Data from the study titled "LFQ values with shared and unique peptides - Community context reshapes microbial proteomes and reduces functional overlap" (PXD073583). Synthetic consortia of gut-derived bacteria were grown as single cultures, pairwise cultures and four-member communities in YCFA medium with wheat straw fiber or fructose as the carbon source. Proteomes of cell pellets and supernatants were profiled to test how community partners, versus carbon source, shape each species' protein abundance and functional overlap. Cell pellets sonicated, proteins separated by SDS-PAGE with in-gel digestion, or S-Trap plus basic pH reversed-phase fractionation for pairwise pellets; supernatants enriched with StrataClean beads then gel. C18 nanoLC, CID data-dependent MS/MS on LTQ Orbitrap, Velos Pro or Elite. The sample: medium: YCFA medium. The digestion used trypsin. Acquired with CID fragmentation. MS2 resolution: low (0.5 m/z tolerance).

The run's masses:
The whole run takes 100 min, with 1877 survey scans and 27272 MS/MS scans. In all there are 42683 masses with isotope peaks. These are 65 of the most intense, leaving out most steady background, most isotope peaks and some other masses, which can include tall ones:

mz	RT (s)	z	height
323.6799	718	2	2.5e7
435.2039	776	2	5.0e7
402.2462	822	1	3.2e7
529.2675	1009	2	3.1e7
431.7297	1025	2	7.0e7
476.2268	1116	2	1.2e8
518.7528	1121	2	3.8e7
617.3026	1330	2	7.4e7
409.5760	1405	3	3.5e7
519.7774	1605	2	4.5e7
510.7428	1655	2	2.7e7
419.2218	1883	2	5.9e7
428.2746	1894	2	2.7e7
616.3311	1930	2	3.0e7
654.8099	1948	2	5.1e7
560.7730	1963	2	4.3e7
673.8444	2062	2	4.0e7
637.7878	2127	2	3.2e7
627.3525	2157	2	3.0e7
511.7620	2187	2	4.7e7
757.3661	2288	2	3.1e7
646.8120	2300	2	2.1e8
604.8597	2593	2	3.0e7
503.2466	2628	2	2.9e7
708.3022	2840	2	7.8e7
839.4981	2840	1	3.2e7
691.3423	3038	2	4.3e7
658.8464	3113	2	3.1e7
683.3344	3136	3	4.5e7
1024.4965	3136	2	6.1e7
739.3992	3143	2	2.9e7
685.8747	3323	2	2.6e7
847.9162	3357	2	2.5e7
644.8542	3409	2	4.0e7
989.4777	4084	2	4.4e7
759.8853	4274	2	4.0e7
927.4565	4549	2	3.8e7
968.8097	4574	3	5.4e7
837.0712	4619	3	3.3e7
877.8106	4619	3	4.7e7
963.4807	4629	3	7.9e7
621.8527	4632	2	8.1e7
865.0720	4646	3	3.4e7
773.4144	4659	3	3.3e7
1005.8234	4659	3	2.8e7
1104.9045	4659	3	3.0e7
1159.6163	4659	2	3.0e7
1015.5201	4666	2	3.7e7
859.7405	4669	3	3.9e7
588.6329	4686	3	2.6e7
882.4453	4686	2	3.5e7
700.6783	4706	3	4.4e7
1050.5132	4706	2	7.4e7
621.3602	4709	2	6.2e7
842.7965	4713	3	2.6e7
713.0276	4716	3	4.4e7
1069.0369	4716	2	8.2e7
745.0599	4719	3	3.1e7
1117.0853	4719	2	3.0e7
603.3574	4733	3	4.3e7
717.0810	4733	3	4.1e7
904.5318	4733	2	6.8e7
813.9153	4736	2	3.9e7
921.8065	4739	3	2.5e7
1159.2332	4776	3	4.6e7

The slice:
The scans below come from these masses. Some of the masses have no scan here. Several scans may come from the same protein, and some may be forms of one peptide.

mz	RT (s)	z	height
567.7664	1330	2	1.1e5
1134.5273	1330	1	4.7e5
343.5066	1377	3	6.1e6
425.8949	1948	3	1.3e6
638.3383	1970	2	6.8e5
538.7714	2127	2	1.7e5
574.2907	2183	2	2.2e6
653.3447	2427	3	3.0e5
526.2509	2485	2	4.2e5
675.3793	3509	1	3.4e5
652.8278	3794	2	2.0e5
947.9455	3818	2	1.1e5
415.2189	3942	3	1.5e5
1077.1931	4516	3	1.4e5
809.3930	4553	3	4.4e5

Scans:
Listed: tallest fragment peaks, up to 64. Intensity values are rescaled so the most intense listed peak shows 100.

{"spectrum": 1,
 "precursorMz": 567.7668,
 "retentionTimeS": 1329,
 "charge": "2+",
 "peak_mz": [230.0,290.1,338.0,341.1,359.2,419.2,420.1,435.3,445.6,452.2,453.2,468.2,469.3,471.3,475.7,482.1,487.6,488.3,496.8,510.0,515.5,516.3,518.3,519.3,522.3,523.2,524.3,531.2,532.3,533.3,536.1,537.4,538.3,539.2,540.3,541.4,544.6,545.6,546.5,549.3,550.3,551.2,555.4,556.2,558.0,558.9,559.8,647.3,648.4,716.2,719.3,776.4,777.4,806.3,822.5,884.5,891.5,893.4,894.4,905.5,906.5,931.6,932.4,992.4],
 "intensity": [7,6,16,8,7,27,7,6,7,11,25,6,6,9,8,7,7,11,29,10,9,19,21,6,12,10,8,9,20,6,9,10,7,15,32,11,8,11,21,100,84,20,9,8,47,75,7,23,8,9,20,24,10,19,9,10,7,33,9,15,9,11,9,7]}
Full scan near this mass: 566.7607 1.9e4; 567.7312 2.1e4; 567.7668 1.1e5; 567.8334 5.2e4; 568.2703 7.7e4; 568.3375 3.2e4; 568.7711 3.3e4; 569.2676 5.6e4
Possible peptides: {"LTSGEEVEN[Deamidated]R": 0.98}
Protein: Helicase conserved C-terminal domain-containing protein (SAMN05216463_103121, A0A1M6SCV8, Xylanibacter ruminicola)
Interpreted peaks:
558.9 parent-H2O++
419.2 y_3+
776.4 y_6+
647.3 y_5+
518.3 y_4+
488.3 b_5+
777.4 y_6+ isotope
716.2 b_7+
648.4 y_5+ isotope
341.1 b_4-H2O+
420.1 y_3+ isotope
359.2 b_4+
290.1 y_2+
519.3 y_4+ isotope

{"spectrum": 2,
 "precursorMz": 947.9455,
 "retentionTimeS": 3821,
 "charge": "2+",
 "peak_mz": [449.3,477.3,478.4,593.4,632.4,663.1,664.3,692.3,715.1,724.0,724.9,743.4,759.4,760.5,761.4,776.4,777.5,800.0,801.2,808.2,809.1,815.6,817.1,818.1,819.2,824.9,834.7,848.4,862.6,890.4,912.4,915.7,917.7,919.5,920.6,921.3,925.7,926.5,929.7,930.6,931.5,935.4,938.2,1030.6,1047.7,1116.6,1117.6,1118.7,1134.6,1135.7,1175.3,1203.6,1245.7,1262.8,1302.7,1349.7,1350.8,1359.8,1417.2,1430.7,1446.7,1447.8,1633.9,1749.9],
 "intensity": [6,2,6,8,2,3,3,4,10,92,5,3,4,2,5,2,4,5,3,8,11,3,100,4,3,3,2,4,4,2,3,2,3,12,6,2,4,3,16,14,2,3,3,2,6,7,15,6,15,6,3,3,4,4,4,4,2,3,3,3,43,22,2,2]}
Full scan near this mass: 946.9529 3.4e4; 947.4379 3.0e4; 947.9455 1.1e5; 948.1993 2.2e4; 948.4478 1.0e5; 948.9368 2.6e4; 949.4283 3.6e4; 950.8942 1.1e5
Possible peptides: {"MMWPSQSQGGLVDTMVK": 0.99}
Protein: Acetyl-CoA acetyltransferase (SAMN02745229_03523, A0A1M6DGJ6, Butyrivibrio fibrisolvens)
Interpreted peaks:
817.1 y_15++
724.0 y_14++
1446.7 y_14+
1447.8 y_14+ isotope
1117.6 y_11-NH3+
1134.6 y_11+
919.5 y_9+
715.1 y_14-H2O++
593.4 y_5+
808.2 y_15-H2O++
1116.6 y_11-H2O+
1135.7 y_11+ isotope
1047.7 y_10+
920.6 y_9+ isotope
1118.7 y_11-NH3+ isotope
478.4 y_4+
449.3 b_3+
761.4 b_6+
1245.7 y_12-NH3+
692.3 y_6+
1349.7 y_13+
1302.7 b_12+
848.4 b_7+
1262.8 y_12+
862.6 y_8+
743.4 b_6-H2O+
1203.6 b_11+
1030.6 y_10-NH3+
1350.8 y_13+ isotope

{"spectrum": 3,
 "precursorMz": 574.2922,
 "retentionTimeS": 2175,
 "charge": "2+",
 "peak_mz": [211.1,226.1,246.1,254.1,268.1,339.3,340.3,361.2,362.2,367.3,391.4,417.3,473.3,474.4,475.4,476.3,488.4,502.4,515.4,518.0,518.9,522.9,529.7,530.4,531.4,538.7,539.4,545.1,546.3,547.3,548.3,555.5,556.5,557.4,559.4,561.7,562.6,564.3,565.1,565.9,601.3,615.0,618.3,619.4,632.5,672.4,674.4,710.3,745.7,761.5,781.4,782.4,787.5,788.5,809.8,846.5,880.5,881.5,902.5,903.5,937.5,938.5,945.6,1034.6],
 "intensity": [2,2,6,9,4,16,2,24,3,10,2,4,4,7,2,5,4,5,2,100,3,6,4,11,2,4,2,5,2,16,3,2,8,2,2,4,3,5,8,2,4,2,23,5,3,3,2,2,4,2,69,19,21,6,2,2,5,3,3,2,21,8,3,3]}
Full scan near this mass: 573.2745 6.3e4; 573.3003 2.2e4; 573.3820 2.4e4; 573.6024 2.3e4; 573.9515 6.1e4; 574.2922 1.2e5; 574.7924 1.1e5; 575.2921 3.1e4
Possible peptides: {"LPGVYAADDRA": 0.99}
Protein: Phosphoglycerate kinase (pgk, A0A1M6EF15, Butyrivibrio fibrisolvens)
Interpreted peaks:
518.0 y_10++
781.4 y_7+
361.2 y_3+
618.3 y_6+
787.5 b_8+
937.5 y_9+
782.4 y_7+ isotope
339.3 a_4+
547.3 y_5+
530.4 b_5+
367.3 b_4+
938.5 y_9+ isotope
788.5 b_8+ isotope
246.1 y_2+
619.4 y_6+ isotope
476.3 y_4+
880.5 y_8+
502.4 a_5+
268.1 b_3+
902.5 b_9+
1034.6 y_10+
881.5 y_8+ isotope
548.3 y_5+ isotope
362.2 y_3+ isotope
672.4 b_7+
903.5 b_9+ isotope
531.4 b_5+ isotope

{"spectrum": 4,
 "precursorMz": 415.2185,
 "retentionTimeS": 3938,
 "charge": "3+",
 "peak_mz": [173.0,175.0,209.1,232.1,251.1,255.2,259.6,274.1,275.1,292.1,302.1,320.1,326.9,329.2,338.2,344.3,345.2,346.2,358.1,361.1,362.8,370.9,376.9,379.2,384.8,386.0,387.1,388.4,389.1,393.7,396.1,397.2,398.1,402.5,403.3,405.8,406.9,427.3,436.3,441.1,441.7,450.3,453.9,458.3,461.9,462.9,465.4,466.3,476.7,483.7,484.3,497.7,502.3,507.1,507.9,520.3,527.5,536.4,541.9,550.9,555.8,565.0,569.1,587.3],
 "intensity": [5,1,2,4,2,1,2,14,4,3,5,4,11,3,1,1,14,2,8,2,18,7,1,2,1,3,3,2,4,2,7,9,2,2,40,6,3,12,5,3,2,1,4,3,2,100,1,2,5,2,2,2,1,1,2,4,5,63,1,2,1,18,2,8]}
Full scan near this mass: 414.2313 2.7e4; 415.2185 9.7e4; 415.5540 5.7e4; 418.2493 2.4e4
Possible peptides: {"N[Deamidated]GFSIHEILGR": 0.98}
Protein: Oligopeptide transport system permease protein (SAMN02745229_00301, A0A1M5QFG9, Butyrivibrio fibrisolvens)
Interpreted peaks:
462.9 y_8++
536.4 y_9++
362.8 y_6++
565.0 y_10++
345.2 y_3+
358.1 y_9+++
587.3 y_5+
302.1 b_3-H2O+
173.0 b_2+
520.3 b_5+
232.1 y_2+
389.1 b_4-H2O+
320.1 b_3+
458.3 y_4+
292.1 a_3+
329.2 b_6++
393.7 b_7++

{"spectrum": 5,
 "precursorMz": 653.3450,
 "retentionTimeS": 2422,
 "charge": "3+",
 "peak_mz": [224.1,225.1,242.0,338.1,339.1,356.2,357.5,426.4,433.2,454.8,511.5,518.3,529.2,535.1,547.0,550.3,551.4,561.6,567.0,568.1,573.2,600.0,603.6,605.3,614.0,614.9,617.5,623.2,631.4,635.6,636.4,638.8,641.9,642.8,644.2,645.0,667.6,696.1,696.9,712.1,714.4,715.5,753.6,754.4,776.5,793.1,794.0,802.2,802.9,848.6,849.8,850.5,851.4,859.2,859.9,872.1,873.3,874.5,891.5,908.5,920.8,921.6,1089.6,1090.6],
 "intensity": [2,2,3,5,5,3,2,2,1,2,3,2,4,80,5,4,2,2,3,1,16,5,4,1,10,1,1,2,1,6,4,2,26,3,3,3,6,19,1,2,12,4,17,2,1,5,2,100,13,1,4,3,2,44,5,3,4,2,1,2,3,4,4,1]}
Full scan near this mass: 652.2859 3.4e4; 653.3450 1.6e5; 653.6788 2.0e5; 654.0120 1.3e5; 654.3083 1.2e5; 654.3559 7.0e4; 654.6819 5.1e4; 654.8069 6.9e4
Possible peptides: {"QLNPN[Deamidated]GGAIALGHPVGASGAR": 0.98}
Protein: Acetyl-CoA acetyltransferase (SAMN02745229_03523, A0A1M6DGJ6, Butyrivibrio fibrisolvens)
Interpreted peaks:
802.2 y_18++
535.1 y_18+++
859.2 y_19++
696.1 y_16++
753.6 y_17++
573.2 y_19+++
714.4 y_8+
614.0 b_13-H2O++
667.6 y_15++
338.1 b_3-H2O+
547.0 y_12++
550.3 b_5-H2O+
603.6 y_13++
715.5 y_8+ isotope
1089.6 b_12-H2O+
242.0 b_2+
356.2 b_3+
511.5 y_11++
908.5 y_10+
551.4 b_5-H2O+ isotope
1090.6 b_12-H2O+ isotope

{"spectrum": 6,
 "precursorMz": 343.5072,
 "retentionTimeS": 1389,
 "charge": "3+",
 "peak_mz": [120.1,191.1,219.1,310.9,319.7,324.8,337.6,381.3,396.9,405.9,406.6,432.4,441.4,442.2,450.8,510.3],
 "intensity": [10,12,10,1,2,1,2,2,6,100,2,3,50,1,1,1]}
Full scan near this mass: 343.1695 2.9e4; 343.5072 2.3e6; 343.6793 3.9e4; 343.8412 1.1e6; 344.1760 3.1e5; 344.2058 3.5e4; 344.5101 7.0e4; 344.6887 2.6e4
Possible peptides: {"YNLKEM[Oxidation]SK": 0.65}
Protein: Relaxase (DW905_13810, A0A3E2V0B4, Faecalibacterium prausnitzii), if the peptide is right
Interpreted peaks:
441.4 b_7++
191.1 y_3++
319.7 y_5++
337.6 parent-H2O+++
510.3 y_4+

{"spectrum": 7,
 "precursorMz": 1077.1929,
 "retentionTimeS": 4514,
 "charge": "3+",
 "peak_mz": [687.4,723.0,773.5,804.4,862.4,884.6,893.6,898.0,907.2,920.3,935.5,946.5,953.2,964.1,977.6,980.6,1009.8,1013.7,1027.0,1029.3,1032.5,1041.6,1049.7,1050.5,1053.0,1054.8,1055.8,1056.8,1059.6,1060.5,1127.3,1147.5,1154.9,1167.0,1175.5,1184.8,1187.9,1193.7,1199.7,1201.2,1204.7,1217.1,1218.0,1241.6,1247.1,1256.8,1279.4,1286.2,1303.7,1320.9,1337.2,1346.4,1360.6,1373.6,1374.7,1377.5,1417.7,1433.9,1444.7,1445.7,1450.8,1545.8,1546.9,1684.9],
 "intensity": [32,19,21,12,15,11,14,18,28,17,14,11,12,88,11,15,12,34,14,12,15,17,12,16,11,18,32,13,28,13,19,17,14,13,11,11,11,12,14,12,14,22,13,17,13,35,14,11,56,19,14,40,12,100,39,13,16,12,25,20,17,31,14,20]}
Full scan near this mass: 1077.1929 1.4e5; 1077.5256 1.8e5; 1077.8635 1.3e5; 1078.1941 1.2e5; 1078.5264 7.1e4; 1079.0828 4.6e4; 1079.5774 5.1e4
Possible peptides: {"AYELLQGSDVGAVGGPAVTAPEDDIWQQASGK": 0.99}
Protein: Glycosyltransferase, catalytic subunit of cellulose synthase and poly-beta-1,6-N-acetylglucosamine synthase (SAMN02745229_02888, A0A1M6A6H3, Butyrivibrio fibrisolvens)
Interpreted peaks:
1373.6 y_12+
964.1 y_19++
1303.7 b_13+
1374.7 y_12+ isotope
1256.8 y_26++
1013.7 y_20++
687.4 y_12++
1545.8 y_14+
907.2 y_17++
1444.7 y_13+
773.5 y_14++
1445.7 y_13+ isotope
1684.9 b_18+
723.0 y_13++
1127.3 y_23++
1320.9 y_27++
1147.5 y_10+
1417.7 b_15+
1032.5 y_9+
935.5 y_18++
1204.7 b_25-H2O++ or b_12+
893.6 b_19++
1546.9 y_14+ isotope
1377.5 y_28++
1360.6 b_14+
804.4 y_7+
1433.9 y_29++
977.6 b_9+ or b_21++
1184.8 y_24++
884.6 b_19-H2O++

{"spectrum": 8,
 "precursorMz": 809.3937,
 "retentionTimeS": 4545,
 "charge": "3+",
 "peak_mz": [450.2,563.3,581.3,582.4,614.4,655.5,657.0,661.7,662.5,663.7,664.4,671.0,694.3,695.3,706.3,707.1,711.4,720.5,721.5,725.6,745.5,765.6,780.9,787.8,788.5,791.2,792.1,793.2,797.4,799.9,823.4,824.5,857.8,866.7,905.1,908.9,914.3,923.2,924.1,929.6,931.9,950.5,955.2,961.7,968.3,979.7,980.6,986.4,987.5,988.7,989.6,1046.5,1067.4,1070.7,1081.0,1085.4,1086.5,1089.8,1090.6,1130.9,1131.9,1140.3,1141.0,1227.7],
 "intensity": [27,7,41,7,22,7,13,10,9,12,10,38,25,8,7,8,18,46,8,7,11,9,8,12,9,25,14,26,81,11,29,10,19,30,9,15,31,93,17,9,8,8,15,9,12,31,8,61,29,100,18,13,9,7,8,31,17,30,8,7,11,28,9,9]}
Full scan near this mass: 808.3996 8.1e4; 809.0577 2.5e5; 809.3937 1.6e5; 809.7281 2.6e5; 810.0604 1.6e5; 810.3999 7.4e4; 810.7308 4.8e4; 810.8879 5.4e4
Possible peptides: no confident match

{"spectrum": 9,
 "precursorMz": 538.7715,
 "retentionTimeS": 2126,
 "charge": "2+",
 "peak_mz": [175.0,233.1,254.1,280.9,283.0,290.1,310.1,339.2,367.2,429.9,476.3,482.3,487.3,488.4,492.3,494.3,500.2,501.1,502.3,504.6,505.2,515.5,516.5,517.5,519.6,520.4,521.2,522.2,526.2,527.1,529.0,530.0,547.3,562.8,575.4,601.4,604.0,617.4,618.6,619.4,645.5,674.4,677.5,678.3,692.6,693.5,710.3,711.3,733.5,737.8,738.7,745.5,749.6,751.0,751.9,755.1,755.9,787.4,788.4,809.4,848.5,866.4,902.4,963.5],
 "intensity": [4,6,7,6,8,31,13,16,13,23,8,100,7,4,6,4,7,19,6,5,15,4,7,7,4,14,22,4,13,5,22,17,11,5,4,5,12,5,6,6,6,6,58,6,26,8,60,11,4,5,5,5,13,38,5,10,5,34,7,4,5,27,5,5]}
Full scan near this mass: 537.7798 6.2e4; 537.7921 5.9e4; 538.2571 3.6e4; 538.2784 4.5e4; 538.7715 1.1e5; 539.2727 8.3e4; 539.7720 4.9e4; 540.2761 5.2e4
Relative to scan 3, this peptide measures about 71.04 Da lighter. Shared peaks include that scan's b_4+, b_8+ and b_9+. Shifted by that mass: scan 3's b_7+ to 601.4 (b_6+ here), y_2+ to 175.0 (y_1+ here), y_3+ to 290.1 (y_2+ here), y_5+ to 476.3 (y_4+ here), y_6+ to 547.3 (y_5+ here).
Possible peptides: {"LPGVYAADDR": 0.99}
Protein: Phosphoglycerate kinase (pgk, A0A1M6EF15, Butyrivibrio fibrisolvens)
Interpreted peaks:
482.3 y_9++
710.3 y_6+
787.4 b_8+
290.1 y_2+
866.4 y_8+
339.2 a_4+
367.2 b_4+
547.3 y_5+
711.3 y_6+ isotope
476.3 y_4+
788.4 b_8+ isotope
902.4 b_9+
963.5 y_9+
601.4 b_6+
809.4 y_7+
175.0 y_1+

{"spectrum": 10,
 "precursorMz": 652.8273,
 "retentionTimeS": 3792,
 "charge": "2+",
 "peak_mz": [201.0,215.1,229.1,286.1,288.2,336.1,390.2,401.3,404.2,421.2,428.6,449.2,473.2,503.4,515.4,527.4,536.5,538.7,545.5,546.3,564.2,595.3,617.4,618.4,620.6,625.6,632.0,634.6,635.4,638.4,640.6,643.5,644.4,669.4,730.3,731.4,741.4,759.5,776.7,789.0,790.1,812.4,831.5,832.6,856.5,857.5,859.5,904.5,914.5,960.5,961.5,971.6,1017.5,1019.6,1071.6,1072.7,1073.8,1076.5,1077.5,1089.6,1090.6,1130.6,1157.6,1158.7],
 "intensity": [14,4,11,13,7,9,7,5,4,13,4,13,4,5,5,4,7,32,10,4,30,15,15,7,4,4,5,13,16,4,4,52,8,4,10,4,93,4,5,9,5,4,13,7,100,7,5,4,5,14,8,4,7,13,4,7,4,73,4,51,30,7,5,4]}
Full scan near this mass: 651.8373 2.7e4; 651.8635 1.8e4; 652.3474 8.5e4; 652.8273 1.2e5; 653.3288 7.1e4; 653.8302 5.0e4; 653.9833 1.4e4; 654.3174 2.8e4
Possible peptides: {"DIGYDPENLIR": 0.99}
Protein: Uncharacterized membrane protein (SAMN02745229_00660, A0A1M5TY89, Butyrivibrio fibrisolvens)
Interpreted peaks:
856.5 y_7+
741.4 y_6+
1076.5 y_9+
643.5 parent-H2O++
538.7 y_9++
564.2 b_5+
595.3 y_10++
201.0 a_2+
1019.6 y_8+
449.2 b_4+
286.1 b_3+
421.2 a_4+
229.1 b_2+
1017.5 b_9+
1130.6 b_10+
288.2 y_2+
857.5 y_7+ isotope
515.4 y_4+
401.3 y_3+
1077.5 y_9+ isotope
904.5 b_8+

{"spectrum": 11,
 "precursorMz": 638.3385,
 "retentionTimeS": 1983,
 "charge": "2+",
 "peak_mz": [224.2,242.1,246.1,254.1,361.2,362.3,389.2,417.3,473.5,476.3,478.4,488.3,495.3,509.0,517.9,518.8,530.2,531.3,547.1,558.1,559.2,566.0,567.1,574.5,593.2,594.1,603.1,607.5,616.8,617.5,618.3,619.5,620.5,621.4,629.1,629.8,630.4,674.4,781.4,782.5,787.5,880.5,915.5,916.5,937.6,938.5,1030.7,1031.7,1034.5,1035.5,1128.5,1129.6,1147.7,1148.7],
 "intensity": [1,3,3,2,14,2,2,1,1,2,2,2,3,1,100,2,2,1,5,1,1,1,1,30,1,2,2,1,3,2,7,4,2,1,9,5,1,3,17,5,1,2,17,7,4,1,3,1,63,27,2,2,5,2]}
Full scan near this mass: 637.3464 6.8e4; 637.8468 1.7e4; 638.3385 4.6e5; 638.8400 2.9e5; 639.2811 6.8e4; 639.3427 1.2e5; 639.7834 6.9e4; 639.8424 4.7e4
Against scan 3, this peptide measures about 128.09 Da heavier. The peaks in common include scan 3's y_3+, y_5+, y_6+, y_7+, y_8+, y_9+, y_10+ and y_10++. Shifted by that mass: scan 3's b_4+ to 495.3 (b_5+ here), b_8+ to 915.5 (b_9+ here), b_9+ to 1030.7 (b_10+ here).
Possible peptides: {"KLPGVYAADDRA": 0.99}
Protein: Phosphoglycerate kinase (pgk, A0A1M6EF15, Butyrivibrio fibrisolvens)
Interpreted peaks:
517.9 y_10++
1034.5 y_10+
574.5 y_11++
1035.5 y_10+ isotope
915.5 b_9+
781.4 y_7+
361.2 y_3+
629.1 parent-H2O++
618.3 y_6+
916.5 b_9+ isotope
547.1 y_5+
1147.7 y_11+
937.6 y_9+
619.5 y_6+ isotope
242.1 b_2+
1030.7 b_10+
495.3 b_5+
246.1 y_2+
478.4 b_5-NH3+
880.5 y_8+
1129.6 y_11-H2O+
1148.7 y_11+ isotope
362.3 y_3+ isotope
938.5 y_9+ isotope
1031.7 b_10+ isotope

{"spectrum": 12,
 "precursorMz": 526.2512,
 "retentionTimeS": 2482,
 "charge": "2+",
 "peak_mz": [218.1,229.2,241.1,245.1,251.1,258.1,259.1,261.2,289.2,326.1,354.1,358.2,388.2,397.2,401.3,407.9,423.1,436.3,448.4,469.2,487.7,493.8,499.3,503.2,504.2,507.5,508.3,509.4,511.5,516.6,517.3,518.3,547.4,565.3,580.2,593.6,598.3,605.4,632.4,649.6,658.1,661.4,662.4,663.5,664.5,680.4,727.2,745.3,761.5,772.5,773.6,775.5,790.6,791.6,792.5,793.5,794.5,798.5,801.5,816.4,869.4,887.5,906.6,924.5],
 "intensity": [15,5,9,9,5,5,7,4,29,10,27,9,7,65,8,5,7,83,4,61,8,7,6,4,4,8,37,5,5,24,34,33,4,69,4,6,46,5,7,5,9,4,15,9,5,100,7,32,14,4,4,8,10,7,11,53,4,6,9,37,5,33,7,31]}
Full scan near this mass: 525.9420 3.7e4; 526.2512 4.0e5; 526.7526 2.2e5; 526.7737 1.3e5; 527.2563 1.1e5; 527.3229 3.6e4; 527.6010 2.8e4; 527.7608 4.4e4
Possible peptides: {"EELDEFAAK": 0.98}
Protein: Acetyl-CoA acetyltransferase (SAMN02745229_03523, A0A1M6DGJ6, Butyrivibrio fibrisolvens)
Interpreted peaks:
680.4 y_6+
436.3 y_4+
565.3 y_5+
397.2 y_7++
469.2 b_4-H2O+
793.5 y_7+
598.3 b_5-H2O+
816.4 b_7-H2O+
517.3 parent-H2O++
745.3 b_6-H2O+
289.2 y_3+
354.1 b_3-H2O+
662.4 y_6-H2O+
218.1 y_2+
241.1 b_2-H2O+
775.5 y_7-H2O+
259.1 b_2+
794.5 y_7+ isotope
547.4 y_5-H2O+

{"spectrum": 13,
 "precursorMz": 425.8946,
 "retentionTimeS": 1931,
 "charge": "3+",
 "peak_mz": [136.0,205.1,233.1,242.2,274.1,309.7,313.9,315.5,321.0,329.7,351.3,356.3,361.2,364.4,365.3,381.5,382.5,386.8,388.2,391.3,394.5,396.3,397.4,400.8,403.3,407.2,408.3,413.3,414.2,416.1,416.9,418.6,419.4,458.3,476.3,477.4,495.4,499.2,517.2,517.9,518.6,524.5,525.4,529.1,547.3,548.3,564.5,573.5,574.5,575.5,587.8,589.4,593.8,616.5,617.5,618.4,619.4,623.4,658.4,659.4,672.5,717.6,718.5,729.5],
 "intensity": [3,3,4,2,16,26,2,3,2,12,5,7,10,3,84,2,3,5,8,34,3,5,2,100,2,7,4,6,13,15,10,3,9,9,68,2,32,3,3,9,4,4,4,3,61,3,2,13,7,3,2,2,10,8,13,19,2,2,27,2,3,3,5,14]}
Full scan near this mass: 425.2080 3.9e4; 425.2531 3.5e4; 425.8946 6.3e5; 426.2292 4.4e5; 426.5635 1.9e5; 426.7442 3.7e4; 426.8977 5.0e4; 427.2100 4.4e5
The same neutral mass as scan 11, at another charge. The peaks in common include scan 11's b_2+, b_5+, y_3+, y_5+, y_6+ and y_10++.
Possible peptides: {"KLPGVYAADDRA": 0.99}
Protein: Phosphoglycerate kinase (pgk, A0A1M6EF15, Butyrivibrio fibrisolvens)
Interpreted peaks:
400.8 b_8++
365.3 b_7++
476.3 y_4+
547.3 y_5+
391.3 y_7++
495.4 b_5+
658.4 b_6+
309.7 y_6++
618.4 y_6+
274.1 y_5++
729.5 b_7+
329.7 b_6++
593.8 b_11++
361.2 y_3+
458.3 b_9++ or y_4-H2O+
517.9 y_10++
396.3 b_4+
548.3 y_5+ isotope
242.2 b_2+
619.4 y_6+ isotope
659.4 b_6+ isotope

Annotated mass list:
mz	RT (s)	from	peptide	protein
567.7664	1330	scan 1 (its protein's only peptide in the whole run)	LTSGEEVEN[Deamidated]R	Helicase conserved C-terminal domain-containing protein (A0A1M6SCV8) (rests on one peptide)
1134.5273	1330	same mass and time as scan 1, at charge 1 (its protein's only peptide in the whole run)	LTSGEEVEN[Deamidated]R	Helicase conserved C-terminal domain-containing protein (A0A1M6SCV8) (rests on one peptide)
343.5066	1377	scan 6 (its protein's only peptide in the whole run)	YNLKEM[Oxidation]SK (uncertain)	Relaxase (A0A3E2V0B4), if the peptide is right (rests on one peptide)
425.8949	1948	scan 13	KLPGVYAADDRA	pgk
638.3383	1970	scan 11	KLPGVYAADDRA	pgk
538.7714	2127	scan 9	LPGVYAADDR	pgk
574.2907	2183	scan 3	LPGVYAADDRA	pgk
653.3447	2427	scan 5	QLNPN[Deamidated]GGAIALGHPVGASGAR	Acetyl-CoA acetyltransferase (A0A1M6DGJ6)
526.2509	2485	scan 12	EELDEFAAK	Acetyl-CoA acetyltransferase (A0A1M6DGJ6)
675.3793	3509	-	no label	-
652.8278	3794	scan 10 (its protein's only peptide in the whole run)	DIGYDPENLIR	Uncharacterized membrane protein (A0A1M5TY89) (rests on one peptide)
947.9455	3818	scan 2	MMWPSQSQGGLVDTMVK	Acetyl-CoA acetyltransferase (A0A1M6DGJ6)
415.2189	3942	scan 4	N[Deamidated]GFSIHEILGR	Oligopeptide transport system permease protein (A0A1M5QFG9)
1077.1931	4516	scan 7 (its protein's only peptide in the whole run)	AYELLQGSDVGAVGGPAVTAPEDDIWQQASGK	Glycosyltransferase, catalytic subunit of cellulose synthase and poly-beta-1,6-N-acetylglucosamine synthase (A0A1M6A6H3) (rests on one peptide)
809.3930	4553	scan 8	no label	-

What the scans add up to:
- Scans 2, 5 and 12: 3 peptides of Acetyl-CoA acetyltransferase (SAMN02745229_03523, A0A1M6DGJ6, Butyrivibrio fibrisolvens). These scans cover residues 135-151, 179-187 and 343-363 of its 400 residues.
- Scans 3, 9, 11 and 13: 3 peptides of Phosphoglycerate kinase (pgk, A0A1M6EF15, Butyrivibrio fibrisolvens). These scans cover residues 401-412 of its 412 residues.